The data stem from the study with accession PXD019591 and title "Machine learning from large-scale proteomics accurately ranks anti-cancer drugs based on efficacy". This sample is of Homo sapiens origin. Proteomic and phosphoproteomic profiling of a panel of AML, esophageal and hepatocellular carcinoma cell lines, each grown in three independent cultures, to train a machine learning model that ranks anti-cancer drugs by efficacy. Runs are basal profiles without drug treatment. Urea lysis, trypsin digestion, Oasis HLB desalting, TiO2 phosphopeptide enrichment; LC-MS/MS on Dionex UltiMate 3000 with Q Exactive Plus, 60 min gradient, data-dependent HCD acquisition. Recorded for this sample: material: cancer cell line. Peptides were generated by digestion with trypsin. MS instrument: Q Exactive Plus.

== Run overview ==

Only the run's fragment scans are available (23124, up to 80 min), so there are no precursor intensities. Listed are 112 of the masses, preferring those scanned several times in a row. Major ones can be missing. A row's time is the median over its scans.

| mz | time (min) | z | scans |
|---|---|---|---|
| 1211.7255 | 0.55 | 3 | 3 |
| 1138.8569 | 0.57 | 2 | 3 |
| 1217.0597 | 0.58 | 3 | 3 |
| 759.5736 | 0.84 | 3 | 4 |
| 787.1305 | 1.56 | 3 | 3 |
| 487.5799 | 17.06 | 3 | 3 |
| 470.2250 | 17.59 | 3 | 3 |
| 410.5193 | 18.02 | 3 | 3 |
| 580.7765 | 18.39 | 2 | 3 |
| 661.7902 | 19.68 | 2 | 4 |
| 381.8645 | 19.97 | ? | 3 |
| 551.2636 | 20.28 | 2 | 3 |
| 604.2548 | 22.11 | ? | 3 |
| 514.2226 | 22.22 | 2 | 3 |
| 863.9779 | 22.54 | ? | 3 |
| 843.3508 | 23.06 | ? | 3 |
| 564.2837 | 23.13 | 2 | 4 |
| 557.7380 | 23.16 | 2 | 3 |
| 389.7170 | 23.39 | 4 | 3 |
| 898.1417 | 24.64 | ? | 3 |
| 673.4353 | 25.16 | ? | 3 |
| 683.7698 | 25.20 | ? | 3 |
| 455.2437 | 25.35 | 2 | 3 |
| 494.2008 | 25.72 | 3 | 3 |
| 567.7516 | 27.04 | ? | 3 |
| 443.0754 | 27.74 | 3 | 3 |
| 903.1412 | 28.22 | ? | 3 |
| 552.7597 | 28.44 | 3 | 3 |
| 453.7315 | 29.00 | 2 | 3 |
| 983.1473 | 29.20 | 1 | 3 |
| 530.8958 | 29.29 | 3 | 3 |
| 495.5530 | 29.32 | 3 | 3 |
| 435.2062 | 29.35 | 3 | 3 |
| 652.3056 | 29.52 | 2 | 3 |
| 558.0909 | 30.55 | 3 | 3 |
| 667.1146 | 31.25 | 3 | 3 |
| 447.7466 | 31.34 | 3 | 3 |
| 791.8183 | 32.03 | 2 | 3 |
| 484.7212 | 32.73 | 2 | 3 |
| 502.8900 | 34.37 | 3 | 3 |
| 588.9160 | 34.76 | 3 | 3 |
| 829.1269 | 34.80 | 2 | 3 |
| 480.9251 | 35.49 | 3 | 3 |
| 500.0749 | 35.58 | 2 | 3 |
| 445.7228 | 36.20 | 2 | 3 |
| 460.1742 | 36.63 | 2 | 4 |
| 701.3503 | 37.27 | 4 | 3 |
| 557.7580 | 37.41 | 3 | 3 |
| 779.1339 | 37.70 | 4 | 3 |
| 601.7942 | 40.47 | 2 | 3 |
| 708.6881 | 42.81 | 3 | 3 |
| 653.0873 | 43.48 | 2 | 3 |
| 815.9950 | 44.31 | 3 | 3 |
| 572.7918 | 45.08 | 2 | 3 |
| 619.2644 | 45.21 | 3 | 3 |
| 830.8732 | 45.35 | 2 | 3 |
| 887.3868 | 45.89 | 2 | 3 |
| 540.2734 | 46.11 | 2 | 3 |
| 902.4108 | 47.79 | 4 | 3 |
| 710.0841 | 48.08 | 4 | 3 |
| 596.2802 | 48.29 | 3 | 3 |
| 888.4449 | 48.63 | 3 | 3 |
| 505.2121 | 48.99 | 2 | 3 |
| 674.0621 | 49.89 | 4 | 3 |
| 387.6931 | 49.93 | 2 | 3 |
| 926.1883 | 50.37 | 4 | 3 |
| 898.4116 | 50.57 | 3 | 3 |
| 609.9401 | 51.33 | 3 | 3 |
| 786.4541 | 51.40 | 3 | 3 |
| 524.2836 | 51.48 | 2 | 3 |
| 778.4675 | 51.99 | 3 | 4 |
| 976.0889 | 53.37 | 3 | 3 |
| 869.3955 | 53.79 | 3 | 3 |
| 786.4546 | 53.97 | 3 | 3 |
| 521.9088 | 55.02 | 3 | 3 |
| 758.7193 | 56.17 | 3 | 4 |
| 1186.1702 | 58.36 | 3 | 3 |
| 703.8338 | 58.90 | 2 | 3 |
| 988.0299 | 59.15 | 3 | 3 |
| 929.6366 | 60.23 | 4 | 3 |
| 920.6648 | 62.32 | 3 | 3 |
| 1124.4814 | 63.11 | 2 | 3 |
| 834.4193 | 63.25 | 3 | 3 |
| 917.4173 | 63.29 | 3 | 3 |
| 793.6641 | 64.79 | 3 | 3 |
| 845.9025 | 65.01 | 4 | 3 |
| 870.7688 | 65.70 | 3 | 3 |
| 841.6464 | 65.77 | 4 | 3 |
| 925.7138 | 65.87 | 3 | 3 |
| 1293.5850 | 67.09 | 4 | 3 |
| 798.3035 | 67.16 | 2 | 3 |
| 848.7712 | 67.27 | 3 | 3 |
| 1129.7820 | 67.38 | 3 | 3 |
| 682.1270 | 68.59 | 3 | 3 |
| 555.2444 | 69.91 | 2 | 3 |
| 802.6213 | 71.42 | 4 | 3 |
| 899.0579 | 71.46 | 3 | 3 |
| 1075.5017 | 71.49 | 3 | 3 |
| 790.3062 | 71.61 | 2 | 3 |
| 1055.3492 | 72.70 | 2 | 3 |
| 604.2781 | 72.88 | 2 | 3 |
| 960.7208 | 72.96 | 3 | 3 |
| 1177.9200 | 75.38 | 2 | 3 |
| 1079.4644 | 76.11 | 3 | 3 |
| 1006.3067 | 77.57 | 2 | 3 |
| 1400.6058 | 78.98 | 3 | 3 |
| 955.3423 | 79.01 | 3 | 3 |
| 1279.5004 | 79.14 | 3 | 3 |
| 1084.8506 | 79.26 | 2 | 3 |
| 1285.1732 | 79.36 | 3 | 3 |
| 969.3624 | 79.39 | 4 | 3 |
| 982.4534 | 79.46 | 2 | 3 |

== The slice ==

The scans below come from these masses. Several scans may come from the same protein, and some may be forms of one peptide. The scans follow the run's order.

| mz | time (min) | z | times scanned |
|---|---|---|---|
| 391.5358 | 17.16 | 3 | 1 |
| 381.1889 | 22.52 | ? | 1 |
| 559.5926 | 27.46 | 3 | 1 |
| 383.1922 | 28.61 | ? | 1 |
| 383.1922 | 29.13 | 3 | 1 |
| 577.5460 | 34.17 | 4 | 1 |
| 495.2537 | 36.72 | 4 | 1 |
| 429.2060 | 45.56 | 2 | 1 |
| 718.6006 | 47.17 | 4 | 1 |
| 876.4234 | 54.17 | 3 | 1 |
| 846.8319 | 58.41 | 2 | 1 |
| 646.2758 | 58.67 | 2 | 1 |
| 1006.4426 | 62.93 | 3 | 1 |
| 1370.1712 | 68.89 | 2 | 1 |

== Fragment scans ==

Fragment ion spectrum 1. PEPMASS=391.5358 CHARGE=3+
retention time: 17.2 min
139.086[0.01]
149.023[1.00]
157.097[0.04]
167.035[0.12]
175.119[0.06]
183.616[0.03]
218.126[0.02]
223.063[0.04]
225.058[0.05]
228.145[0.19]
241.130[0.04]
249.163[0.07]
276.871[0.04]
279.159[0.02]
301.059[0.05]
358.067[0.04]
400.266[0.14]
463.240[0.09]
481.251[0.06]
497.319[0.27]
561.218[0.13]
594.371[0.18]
Rank 1: RAS(+79.97)PSPPPKR (80%); else RASPS(+79.97)PPPKR (20%)
Positional isomers that this scan does not fully resolve.
Source protein: Serine/arginine repetitive matrix protein 1 (SRRM1, Q8IYB3)
Assigned peaks for the first candidate: 497.32 -> y(4); 228.15 -> b(2); 594.37 -> y(5); 400.27 -> y(3); 561.22 -> b(5)-H2O; 249.16 -> y(4)(2+); 481.25 -> b(5)-H3PO4; 175.12 -> y(1); 241.13 -> b(5)-H3PO4(2+)

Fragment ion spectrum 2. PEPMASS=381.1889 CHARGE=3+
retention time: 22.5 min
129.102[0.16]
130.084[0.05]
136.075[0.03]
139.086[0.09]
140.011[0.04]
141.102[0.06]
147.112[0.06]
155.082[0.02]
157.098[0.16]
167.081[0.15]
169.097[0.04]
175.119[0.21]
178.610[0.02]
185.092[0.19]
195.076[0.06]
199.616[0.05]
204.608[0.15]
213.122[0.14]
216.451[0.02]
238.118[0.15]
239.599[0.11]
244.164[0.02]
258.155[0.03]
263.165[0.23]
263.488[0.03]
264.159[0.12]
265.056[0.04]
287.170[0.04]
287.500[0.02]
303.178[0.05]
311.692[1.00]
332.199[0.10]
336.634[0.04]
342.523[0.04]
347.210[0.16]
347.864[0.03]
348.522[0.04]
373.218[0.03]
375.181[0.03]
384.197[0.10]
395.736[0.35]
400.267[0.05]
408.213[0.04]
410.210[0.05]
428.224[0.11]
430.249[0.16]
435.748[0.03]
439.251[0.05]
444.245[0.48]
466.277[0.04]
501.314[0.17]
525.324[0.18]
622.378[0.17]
Rank 1: SPS(+79.97)PAPPPRR (55%); else S(+79.97)PSPAPPPRR (45%)
Positional isomers that this scan does not fully resolve.
Source protein: Serine/arginine repetitive matrix protein 1 (SRRM1, Q8IYB3)
Assigned peaks for the first candidate: 311.69 -> y(5)(2+); 395.74 -> y(7)(2+); 263.17 -> y(4)(2+); 175.12 -> y(1); 185.09 -> b(2); 525.32 -> y(4); 622.38 -> y(5); 347.21 -> y(6)(2+); 157.10 -> a(2); 430.25 -> y(8)-H3PO4(2+); 167.08 -> b(2)-H2O; 264.16 -> y(7)(3+); 141.10 -> PA-CO internal; 303.18 -> y(5)-NH3(2+); 169.10 -> PA internal; 265.06 -> PS(+79.97) internal; 375.18 -> precursor-H2O(3+)

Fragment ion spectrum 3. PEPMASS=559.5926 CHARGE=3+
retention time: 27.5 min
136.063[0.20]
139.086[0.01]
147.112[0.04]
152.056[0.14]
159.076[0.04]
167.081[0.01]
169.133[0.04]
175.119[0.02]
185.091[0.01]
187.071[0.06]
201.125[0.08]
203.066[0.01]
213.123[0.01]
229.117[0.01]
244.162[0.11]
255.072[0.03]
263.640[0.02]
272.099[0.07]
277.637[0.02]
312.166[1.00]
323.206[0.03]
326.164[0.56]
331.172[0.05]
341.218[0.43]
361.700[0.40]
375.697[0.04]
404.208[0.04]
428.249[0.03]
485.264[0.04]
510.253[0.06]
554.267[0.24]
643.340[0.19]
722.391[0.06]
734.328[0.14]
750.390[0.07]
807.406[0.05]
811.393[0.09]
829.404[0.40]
Rank 1: SRSPGS(+79.97)PVGEGTGSPPK (95%)
Source protein: Alpha-adducin (ADD1, P35611)
Assigned peaks: 326.16 -> b(7)-H3PO4(2+); 341.22 -> y(3); 829.40 -> y(9); 554.27 -> b(6)-H3PO4; 643.34 -> y(7); 244.16 -> y(2); 811.39 -> y(9)-H2O; 750.39 -> b(8)-H3PO4; 187.07 -> GE internal; 331.17 -> b(3); 807.41 -> b(9)-H3PO4; 147.11 -> y(1); 375.70 -> b(8)-H3PO4(2+); 404.21 -> b(9)-H3PO4(2+); 159.08 -> GT internal; 323.21 -> y(3)-H2O; 428.25 -> y(4); 277.64 -> b(6)-H3PO4(2+); 167.08 -> SP-H2O internal; 185.09 -> SP internal

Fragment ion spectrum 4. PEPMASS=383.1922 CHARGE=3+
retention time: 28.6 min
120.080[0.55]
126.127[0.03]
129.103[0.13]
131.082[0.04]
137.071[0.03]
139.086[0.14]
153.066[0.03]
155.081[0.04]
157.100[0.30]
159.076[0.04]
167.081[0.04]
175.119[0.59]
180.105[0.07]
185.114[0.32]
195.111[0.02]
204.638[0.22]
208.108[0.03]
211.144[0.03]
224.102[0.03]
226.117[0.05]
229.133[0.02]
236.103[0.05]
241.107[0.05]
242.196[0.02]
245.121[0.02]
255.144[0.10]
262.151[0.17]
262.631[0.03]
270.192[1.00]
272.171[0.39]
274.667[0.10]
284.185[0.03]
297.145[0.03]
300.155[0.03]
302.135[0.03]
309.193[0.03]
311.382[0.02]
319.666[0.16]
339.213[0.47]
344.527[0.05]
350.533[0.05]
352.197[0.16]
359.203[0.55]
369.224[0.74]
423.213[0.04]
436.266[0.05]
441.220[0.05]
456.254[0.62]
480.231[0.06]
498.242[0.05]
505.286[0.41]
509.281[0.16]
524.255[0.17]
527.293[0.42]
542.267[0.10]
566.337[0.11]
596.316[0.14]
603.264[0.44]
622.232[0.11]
Rank 1: RLS(+79.97)PSASPPR (90%); else RLSPS(+79.97)ASPPR (5%)
Positional isomers that this scan does not fully resolve.
Source protein: Serine/arginine repetitive matrix protein 1 (SRRM1, Q8IYB3)
Assigned peaks for the first candidate: 270.19 -> b(2); 369.22 -> y(3); 456.25 -> y(4); 175.12 -> y(1); 339.21 -> b(3)-H3PO4; 603.26 -> b(5)-H2O; 527.29 -> y(5); 272.17 -> y(2); 185.11 -> y(3)(2+); 262.15 -> b(5)-H3PO4(2+); 352.20 -> y(3)-NH3; 509.28 -> y(5)-H2O; 596.32 -> y(6)-H2O; 255.14 -> y(2)-NH3; 436.27 -> b(4)-H3PO4; 350.53 -> precursor-H3PO4(3+); 131.08 -> SA-CO internal; 159.08 -> SA internal; 302.14 -> b(5)-H2O(2+); 195.11 -> PP internal; 242.20 -> a(2)

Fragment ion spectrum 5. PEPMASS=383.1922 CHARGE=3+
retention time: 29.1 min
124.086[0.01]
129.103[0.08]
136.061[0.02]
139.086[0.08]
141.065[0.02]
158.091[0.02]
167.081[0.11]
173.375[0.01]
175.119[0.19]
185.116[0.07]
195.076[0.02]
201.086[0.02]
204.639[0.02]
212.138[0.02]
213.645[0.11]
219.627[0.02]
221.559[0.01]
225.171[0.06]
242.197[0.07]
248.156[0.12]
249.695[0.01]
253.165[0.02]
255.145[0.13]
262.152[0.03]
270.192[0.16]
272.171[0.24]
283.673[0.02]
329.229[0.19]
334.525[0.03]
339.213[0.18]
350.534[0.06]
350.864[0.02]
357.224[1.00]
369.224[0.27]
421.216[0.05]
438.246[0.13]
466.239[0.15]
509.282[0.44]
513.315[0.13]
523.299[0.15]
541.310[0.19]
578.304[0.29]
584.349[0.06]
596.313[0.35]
The same precursor as scan 4. A modification may sit on another residue here, which would move the fragments between the two sites. The peaks in common include that scan's b(2), y(1), y(2), y(3) and y(3)(2+).
Rank 1: RLSPSAS(+79.97)PPR (99%)
Source protein: Serine/arginine repetitive matrix protein 1 (SRRM1, Q8IYB3)
Assigned peaks: 357.22 -> b(3); 509.28 -> y(5)-H3PO4; 596.31 -> y(6)-H3PO4; 369.22 -> y(3); 272.17 -> y(2); 541.31 -> b(5); 175.12 -> y(1); 329.23 -> a(3); 339.21 -> b(3)-H2O; 270.19 -> b(2); 523.30 -> b(5)-H2O; 438.25 -> y(4)-H3PO4; 255.15 -> y(2)-NH3; 513.32 -> a(5); 185.12 -> y(3)(2+); 242.20 -> a(2); 350.53 -> precursor-H3PO4(3+); 262.15 -> b(5)-H2O(2+); 219.63 -> y(4)-H3PO4(2+); 253.17 -> b(2)-NH3; 158.09 -> y(1)-NH3

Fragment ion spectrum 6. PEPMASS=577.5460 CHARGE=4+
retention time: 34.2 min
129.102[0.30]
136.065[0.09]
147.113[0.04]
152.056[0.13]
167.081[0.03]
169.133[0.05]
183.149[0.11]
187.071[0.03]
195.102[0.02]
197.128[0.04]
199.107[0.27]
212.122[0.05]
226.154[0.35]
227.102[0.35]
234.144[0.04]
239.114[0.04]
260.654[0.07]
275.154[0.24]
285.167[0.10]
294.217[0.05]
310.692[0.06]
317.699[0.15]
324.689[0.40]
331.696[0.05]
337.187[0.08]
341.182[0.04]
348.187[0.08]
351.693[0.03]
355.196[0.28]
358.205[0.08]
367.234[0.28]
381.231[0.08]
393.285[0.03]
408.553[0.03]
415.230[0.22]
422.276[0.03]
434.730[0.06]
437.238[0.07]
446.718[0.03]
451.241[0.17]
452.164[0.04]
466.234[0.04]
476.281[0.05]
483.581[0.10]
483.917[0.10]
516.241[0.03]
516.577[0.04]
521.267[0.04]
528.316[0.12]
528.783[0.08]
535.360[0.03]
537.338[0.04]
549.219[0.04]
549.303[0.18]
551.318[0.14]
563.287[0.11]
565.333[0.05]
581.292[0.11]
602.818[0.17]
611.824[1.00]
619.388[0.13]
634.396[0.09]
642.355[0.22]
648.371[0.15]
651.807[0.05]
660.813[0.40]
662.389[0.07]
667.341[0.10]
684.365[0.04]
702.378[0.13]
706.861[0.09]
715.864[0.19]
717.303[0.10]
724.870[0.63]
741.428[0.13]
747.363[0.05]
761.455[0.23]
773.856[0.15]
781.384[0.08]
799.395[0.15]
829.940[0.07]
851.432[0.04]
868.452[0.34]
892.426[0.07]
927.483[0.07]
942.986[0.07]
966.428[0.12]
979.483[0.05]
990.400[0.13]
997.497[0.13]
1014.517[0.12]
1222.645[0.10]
Rank 1: VPKPEPIPEPKEPS(+79.97)PEKNSK (99%)
Source protein: Serine/arginine repetitive matrix protein 1 (SRRM1, Q8IYB3)
Assigned peaks: 611.82 -> y(11)-H3PO4(2+); 724.87 -> y(13)-H3PO4(2+); 324.69 -> b(6)(2+); 660.81 -> y(11)(2+); 226.15 -> PK internal; 227.10 -> PE internal; 868.45 -> y(8)-H3PO4; 129.10 -> y(1)-H2O; 355.20 -> KPE internal; 199.11 -> PE-CO internal; 761.46 -> b(7); 549.30 -> PKPEP internal; 773.86 -> y(13)(2+); 648.37 -> b(6); 551.32 -> b(5); 997.50 -> y(9)-H3PO4; 702.38 -> y(6); 966.43 -> y(8); 581.29 -> PEPKE internal; 1222.65 -> y(11)-H3PO4; 381.23 -> b(7)(2+); 337.19 -> KPE-H2O internal; 348.19 -> y(3); 829.94 -> y(15)-H3PO4(2+); 662.39 -> PKPEPI internal; 942.99 -> y(17)-H3PO4(2+); 437.24 -> PEPI internal; 434.73 -> y(8)-H3PO4(2+); 651.81 -> y(11)-H2O(2+); 476.28 -> y(4); 169.13 -> a(2); 684.37 -> y(6)-H2O; 147.11 -> y(1); 234.14 -> y(2); 516.58 -> y(13)(3+) iso1; 197.13 -> b(2); 516.24 -> y(13)(3+); 422.28 -> b(4); 351.69 -> y(6)(2+)

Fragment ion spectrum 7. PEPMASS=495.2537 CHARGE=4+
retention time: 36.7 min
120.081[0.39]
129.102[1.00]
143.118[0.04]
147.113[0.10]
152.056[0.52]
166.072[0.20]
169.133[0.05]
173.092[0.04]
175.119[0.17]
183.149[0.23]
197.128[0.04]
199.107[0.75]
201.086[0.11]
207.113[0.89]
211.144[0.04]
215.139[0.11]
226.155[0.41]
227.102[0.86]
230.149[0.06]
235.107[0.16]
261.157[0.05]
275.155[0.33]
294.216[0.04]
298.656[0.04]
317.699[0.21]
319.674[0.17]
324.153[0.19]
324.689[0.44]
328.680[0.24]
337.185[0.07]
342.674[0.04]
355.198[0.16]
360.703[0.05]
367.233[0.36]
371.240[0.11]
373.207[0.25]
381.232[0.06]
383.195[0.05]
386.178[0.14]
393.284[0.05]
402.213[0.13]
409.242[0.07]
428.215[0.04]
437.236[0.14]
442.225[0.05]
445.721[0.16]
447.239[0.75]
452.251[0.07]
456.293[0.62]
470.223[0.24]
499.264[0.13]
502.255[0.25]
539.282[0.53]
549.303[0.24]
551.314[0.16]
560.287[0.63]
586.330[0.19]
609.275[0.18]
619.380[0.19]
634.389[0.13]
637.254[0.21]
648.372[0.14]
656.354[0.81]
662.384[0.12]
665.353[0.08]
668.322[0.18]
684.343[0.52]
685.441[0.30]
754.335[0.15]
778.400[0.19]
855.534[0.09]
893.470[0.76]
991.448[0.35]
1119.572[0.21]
Against scan 6, this peptide measures about 329.17 Da lighter. Shared peaks include that scan's b(2), b(5), b(6), b(6)(2+), b(7)(2+) and y(1). Moved by the same mass, divided by the ion's charge: that scan's y(6) to 373.21 (y(3) here), y(8) to 637.25 (y(5) here), y(13)(2+) to 609.28 (y(10)(2+) here).
Rank 1: VPKPEPIPEPKEPS(+79.97)PEK (99%)
Source protein: Serine/arginine repetitive matrix protein 1 (SRRM1, Q8IYB3)
Assigned peaks: 129.10 -> y(1)-H2O; 893.47 -> y(8)-H3PO4; 447.24 -> y(8)-H3PO4(2+); 560.29 -> y(10)-H3PO4(2+); 539.28 -> y(5)-H3PO4; 324.69 -> b(6)(2+); 991.45 -> y(8); 373.21 -> y(3); 549.30 -> PKPEP internal; 1119.57 -> y(10)-H3PO4; 637.25 -> y(5); 778.40 -> y(14)-H3PO4(2+); 324.15 -> PEP internal; 668.32 -> y(6)-H3PO4; 609.28 -> y(10)(2+); 355.20 -> y(3)-H2O; 551.31 -> b(5); 437.24 -> PEPI internal; 648.37 -> b(6); 662.38 -> PKPEPI internal; 147.11 -> y(1); 665.35 -> y(12)-H3PO4(2+); 452.25 -> PKPE internal; 381.23 -> b(7)(2+); 442.23 -> y(4)-H3PO4; 169.13 -> a(2); 197.13 -> b(2)

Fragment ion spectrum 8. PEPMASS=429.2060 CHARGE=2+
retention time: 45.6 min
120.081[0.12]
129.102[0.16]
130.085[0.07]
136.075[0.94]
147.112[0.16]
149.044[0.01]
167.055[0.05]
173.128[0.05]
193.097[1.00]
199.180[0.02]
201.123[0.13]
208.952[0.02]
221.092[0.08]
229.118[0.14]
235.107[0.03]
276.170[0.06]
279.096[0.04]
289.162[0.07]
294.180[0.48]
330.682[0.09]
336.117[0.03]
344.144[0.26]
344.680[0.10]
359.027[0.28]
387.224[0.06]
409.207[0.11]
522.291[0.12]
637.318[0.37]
Rank 1: DLYGDFK (60%)
Source protein: Neuronal membrane glycoprotein M6-a (GPM6A, P51674), if the peptide is right
Assigned peaks: 193.10 -> YG-CO internal; 136.08 -> Imm-Y; 294.18 -> y(2); 147.11 -> y(1); 129.10 -> y(1)-H2O; 229.12 -> b(2); 201.12 -> a(2); 120.08 -> Imm-F; 409.21 -> y(3); 221.09 -> YG internal; 130.09 -> y(1)-NH3; 276.17 -> y(2)-H2O; 336.12 -> YGD internal

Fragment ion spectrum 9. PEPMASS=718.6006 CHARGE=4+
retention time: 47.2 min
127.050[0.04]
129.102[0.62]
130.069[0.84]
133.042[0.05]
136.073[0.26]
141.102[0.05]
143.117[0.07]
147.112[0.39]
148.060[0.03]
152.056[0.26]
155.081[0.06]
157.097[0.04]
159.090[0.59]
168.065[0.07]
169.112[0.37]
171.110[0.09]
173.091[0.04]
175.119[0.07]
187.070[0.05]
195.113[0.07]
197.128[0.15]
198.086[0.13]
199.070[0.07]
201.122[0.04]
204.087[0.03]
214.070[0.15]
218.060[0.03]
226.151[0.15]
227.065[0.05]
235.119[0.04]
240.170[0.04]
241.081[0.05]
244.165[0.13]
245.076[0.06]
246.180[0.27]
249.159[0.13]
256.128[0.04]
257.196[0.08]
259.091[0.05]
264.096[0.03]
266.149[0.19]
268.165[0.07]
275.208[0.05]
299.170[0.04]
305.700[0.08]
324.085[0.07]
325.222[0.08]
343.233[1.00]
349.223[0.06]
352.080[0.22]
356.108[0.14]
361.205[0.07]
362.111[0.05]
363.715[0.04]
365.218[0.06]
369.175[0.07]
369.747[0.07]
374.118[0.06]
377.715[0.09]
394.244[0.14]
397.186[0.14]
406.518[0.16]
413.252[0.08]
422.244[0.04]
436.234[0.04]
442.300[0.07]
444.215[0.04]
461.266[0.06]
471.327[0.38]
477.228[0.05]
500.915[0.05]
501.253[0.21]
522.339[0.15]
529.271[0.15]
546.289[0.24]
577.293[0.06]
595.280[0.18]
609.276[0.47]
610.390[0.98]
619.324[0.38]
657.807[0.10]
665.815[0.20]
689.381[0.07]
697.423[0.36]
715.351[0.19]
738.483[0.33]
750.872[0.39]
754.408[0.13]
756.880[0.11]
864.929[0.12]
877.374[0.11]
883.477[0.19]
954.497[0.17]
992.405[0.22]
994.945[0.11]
Rank 1: KPPAPPS(+79.97)PVQSQS(+79.97)PSTNWSPAVPVKK (45%); else KPPAPPS(+79.97)PVQS(+79.97)QSPSTNWSPAVPVKK (25%); else KPPAPPS(+79.97)PVQSQSPS(+79.97)TNWSPAVPVKK (10%)
Positional isomers that this scan does not fully resolve.
Source protein: Serine/arginine repetitive matrix protein 1 (SRRM1, Q8IYB3), if the peptide is right
Assigned peaks for the first candidate: 129.10 -> y(1)-H2O; 159.09 -> Imm-W; 147.11 -> y(1); 471.33 -> y(4); 738.48 -> y(7); 226.15 -> b(2); 394.24 -> b(4); 377.72 -> b(8)-H3PO4(2+); 257.20 -> y(2)-H2O; 369.18 -> b(7)-H2O(2+); 369.75 -> y(7)(2+); 275.21 -> y(2)

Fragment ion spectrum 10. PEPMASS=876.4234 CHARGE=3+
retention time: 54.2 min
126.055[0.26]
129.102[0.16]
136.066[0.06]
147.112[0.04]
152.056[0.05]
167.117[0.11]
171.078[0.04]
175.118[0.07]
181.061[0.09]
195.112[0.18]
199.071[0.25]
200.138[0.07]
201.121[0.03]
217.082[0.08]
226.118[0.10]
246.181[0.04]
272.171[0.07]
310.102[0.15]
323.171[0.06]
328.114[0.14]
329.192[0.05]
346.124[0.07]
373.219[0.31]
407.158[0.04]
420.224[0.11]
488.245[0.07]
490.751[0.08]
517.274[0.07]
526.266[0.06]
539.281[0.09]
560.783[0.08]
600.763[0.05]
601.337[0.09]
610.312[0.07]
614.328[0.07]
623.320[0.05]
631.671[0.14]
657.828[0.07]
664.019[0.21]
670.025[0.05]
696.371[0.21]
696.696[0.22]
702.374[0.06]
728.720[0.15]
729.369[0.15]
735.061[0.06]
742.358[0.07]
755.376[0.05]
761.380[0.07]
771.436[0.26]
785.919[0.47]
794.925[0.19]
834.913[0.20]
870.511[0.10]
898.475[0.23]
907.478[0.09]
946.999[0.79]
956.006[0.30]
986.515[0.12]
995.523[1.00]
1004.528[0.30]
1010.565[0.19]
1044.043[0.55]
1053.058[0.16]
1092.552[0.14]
Rank 1: (+42.01)-SSEPPPPPQPPTHQAS(+79.97)VGLLDTPR (98%)
Source protein: Calcium-regulated heat-stable protein 1 (CARHSP1, Q9Y2V2)
Assigned peaks: 995.52 -> y(19)-H3PO4(2+); 947.00 -> y(18)-H3PO4(2+); 1044.04 -> y(20)-H3PO4(2+); 785.92 -> y(15)-H3PO4(2+); 373.22 -> y(3); 771.44 -> y(7); 199.07 -> b(2)-H2O; 898.48 -> y(17)-H3PO4(2+); 834.91 -> y(15)(2+); 1010.57 -> y(10)-H3PO4; 195.11 -> PP internal; 328.11 -> b(3)-H2O; 420.22 -> PPPQ internal; 167.12 -> PP-CO internal; 226.12 -> PQ internal; 870.51 -> y(8); 601.34 -> y(5); 217.08 -> b(2); 761.38 -> y(21)(3+); 175.12 -> y(1); 614.33 -> PPPPPQ internal; 272.17 -> y(2); 517.27 -> PPPPQ internal; 488.25 -> y(4); 346.12 -> b(3); 323.17 -> PPQ internal

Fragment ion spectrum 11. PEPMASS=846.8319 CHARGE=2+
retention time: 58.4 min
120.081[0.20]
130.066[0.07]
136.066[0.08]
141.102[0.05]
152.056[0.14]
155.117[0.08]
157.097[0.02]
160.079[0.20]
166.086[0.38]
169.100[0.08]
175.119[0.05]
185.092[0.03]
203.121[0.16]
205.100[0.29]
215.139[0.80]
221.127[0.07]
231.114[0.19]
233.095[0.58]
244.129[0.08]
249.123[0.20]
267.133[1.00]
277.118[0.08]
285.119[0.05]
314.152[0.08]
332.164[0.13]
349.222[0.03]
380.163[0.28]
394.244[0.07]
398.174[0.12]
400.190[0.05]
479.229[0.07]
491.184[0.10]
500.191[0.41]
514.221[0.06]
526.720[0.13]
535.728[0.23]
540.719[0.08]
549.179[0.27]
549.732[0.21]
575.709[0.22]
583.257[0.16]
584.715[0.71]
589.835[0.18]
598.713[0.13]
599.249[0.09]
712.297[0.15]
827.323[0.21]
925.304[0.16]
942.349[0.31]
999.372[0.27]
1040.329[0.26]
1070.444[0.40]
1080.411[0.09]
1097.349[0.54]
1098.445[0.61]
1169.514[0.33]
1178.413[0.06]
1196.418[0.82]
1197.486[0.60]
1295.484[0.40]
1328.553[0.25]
Rank 1: AGDRNS(+79.97)EDDGVVMTF (99%)
Source protein: Protein AATF (AATF, Q9NY61)
Assigned peaks: 267.13 -> y(2); 1196.42 -> b(11); 1098.45 -> b(11)-H3PO4; 233.10 -> MT internal; 1097.35 -> b(10); 500.19 -> b(10)-H3PO4(2+); 1295.48 -> b(12); 166.09 -> y(1); 942.35 -> b(9)-H3PO4; 205.10 -> MT-CO internal; 380.16 -> y(3)-H2O; 999.37 -> b(10)-H3PO4; 549.18 -> b(10)(2+); 1040.33 -> b(9); 1328.55 -> b(13)-H3PO4; 827.32 -> b(8)-H3PO4; 249.12 -> y(2)-H2O; 120.08 -> Imm-F; 231.11 -> VM internal; 925.30 -> b(8); 203.12 -> VM-CO internal; 583.26 -> b(6)-H3PO4; 712.30 -> b(7)-H3PO4; 332.16 -> VMT internal; 598.71 -> b(11)(2+); 398.17 -> y(3); 314.15 -> VMT-H2O internal; 479.23 -> y(4)-H2O; 1178.41 -> b(11)-H2O; 400.19 -> b(4); 157.10 -> GV internal

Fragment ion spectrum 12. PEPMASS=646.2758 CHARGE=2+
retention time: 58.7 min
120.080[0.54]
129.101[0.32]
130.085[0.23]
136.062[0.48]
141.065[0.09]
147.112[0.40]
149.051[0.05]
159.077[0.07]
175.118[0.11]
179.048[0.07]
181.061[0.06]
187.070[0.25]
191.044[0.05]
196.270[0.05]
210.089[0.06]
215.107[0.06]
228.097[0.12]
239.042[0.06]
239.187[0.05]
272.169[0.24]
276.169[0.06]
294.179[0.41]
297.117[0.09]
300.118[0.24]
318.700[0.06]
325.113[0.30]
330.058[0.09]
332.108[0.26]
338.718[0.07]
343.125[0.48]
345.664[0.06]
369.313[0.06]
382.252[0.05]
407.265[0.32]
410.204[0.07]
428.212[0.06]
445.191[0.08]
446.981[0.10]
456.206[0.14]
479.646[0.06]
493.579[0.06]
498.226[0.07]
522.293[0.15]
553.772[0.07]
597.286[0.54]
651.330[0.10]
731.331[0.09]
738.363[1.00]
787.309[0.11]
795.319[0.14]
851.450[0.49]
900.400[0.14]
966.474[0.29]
Rank 1: SAS(+79.97)DLSEDLFK (55%); else S(+79.97)ASDLSEDLFK (40%)
Positional isomers that this scan does not fully resolve.
Source protein: RNA polymerase-associated protein RTF1 homolog (RTF1, Q92541)
Assigned peaks for the first candidate: 738.36 -> y(6); 597.29 -> precursor-H3PO4(2+); 120.08 -> Imm-F; 851.45 -> y(7); 343.13 -> b(4)-H3PO4; 294.18 -> y(2); 147.11 -> y(1); 407.27 -> y(3); 129.10 -> y(1)-H2O; 966.47 -> y(8); 332.11 -> SED internal; 130.09 -> y(1)-NH3; 522.29 -> y(4); 456.21 -> b(5)-H3PO4; 900.40 -> b(9)-H3PO4; 228.10 -> b(3)-H3PO4; 787.31 -> b(8)-H3PO4; 651.33 -> y(5); 141.07 -> b(2)-H2O; 445.19 -> DLSE internal; 159.08 -> b(2); 553.77 -> y(10)-H3PO4(2+); 239.04 -> AS(+79.97) internal; 276.17 -> y(2)-H2O

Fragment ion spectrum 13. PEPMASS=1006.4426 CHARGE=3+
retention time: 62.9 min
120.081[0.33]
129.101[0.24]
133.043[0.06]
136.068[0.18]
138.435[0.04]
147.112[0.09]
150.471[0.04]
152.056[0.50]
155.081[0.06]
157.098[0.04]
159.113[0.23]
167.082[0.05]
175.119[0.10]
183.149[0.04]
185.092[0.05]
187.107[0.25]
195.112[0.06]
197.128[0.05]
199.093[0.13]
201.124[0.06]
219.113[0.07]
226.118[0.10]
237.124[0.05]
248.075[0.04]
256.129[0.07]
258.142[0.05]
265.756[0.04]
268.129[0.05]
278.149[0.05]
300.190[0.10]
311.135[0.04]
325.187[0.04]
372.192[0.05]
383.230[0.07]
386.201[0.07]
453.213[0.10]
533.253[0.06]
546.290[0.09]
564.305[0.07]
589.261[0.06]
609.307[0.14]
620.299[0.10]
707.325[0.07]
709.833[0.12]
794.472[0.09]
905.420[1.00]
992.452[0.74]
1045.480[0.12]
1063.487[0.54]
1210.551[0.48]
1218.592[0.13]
Rank 1: SVITYS(+79.97)PTTGTC(+57.02)QMSLFASPTSSEEQK (50%); else SVITYSPTTGTC(+57.02)QMS(+79.97)LFASPTSSEEQK (15%); else SVITYSPT(+79.97)TGTC(+57.02)QMSLFASPTSSEEQK (10%); else SVITYSPTT(+79.97)GTC(+57.02)QMSLFASPTSSEEQK (5%)
Positional isomers that this scan does not fully resolve.
Source protein: Centromere protein R (ITGB3BP, Q13352), if the peptide is right
Assigned peaks for the first candidate: 905.42 -> y(8); 992.45 -> y(9); 1063.49 -> y(10); 1210.55 -> y(11); 120.08 -> Imm-F; 187.11 -> b(2); 129.10 -> y(1)-H2O; 159.11 -> a(2); 1045.48 -> y(10)-H2O; 453.21 -> y(8)(2+); 300.19 -> b(3); 546.29 -> b(5)-H2O; 147.11 -> y(1); 564.31 -> b(5); 386.20 -> y(3)-H2O; 707.33 -> y(6); 219.11 -> FA internal; 256.13 -> ASP internal; 383.23 -> b(4)-H2O; 533.25 -> y(4); 201.12 -> SL internal; 133.04 -> Imm-C(cam); 167.08 -> SP-H2O internal; 258.14 -> y(2)-NH3; 185.09 -> SP internal; 157.10 -> SP-CO internal

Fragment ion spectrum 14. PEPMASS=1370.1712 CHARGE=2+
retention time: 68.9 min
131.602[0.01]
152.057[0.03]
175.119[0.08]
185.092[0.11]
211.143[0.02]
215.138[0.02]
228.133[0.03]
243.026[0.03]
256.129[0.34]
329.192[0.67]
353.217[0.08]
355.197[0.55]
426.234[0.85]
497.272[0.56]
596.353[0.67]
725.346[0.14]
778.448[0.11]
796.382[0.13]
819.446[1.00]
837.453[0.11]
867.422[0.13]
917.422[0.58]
Rank 1: (+42.01)-AAAVAAPLAAGGEEAAATTSVPGS(+79.97)PGLPGR (90%)
Source protein: Leucine-rich repeat and calponin homology domain-containing protein 4 (LRCH4, O75427)
Assigned peaks: 819.45 -> y(9)-H3PO4; 426.23 -> b(5); 596.35 -> y(6); 329.19 -> y(3); 917.42 -> y(9); 497.27 -> b(6); 355.20 -> b(4); 256.13 -> b(3); 778.45 -> b(9); 185.09 -> b(2); 353.22 -> AAPL internal; 175.12 -> y(1); 228.13 -> a(3); 211.14 -> PL internal

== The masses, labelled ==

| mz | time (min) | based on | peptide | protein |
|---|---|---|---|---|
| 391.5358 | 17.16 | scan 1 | RAS(+79.97)PSPPPKR (site uncertain) | SRRM1 |
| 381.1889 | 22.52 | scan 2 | SPS(+79.97)PAPPPRR (site uncertain) | SRRM1 |
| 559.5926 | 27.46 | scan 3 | SRSPGS(+79.97)PVGEGTGSPPK | ADD1 |
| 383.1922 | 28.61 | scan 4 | RLS(+79.97)PSASPPR (site uncertain) | SRRM1 |
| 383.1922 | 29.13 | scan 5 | RLSPSAS(+79.97)PPR | SRRM1 |
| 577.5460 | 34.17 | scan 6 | VPKPEPIPEPKEPS(+79.97)PEKNSK | SRRM1 |
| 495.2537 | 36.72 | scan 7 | VPKPEPIPEPKEPS(+79.97)PEK | SRRM1 |
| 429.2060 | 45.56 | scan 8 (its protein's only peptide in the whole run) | DLYGDFK (uncertain) | GPM6A, if the peptide is right (rests on one peptide) |
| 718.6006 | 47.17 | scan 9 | KPPAPPS(+79.97)PVQSQS(+79.97)PSTNWSPAVPVKK (only a guess) | SRRM1, if the peptide is right |
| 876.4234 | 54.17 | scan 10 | (+42.01)-SSEPPPPPQPPTHQAS(+79.97)VGLLDTPR | CARHSP1 |
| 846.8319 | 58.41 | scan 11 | AGDRNS(+79.97)EDDGVVMTF | AATF |
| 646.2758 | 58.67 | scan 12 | SAS(+79.97)DLSEDLFK (site uncertain) | RTF1 |
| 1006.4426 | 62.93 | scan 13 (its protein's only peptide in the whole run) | SVITYS(+79.97)PTTGTC(+57.02)QMSLFASPTSSEEQK (uncertain) | ITGB3BP, if the peptide is right (rests on one peptide) |
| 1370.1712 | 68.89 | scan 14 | (+42.01)-AAAVAAPLAAGGEEAAATTSVPGS(+79.97)PGLPGR | LRCH4 |

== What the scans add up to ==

- Scans 1, 2, 4, 5, 6 and 7: 5 peptides of Serine/arginine repetitive matrix protein 1 (SRRM1, Q8IYB3). These scans cover residues 247-266, 387-396, 560-569 and 624-633 of its 904 residues. Scan 9 may belong here too.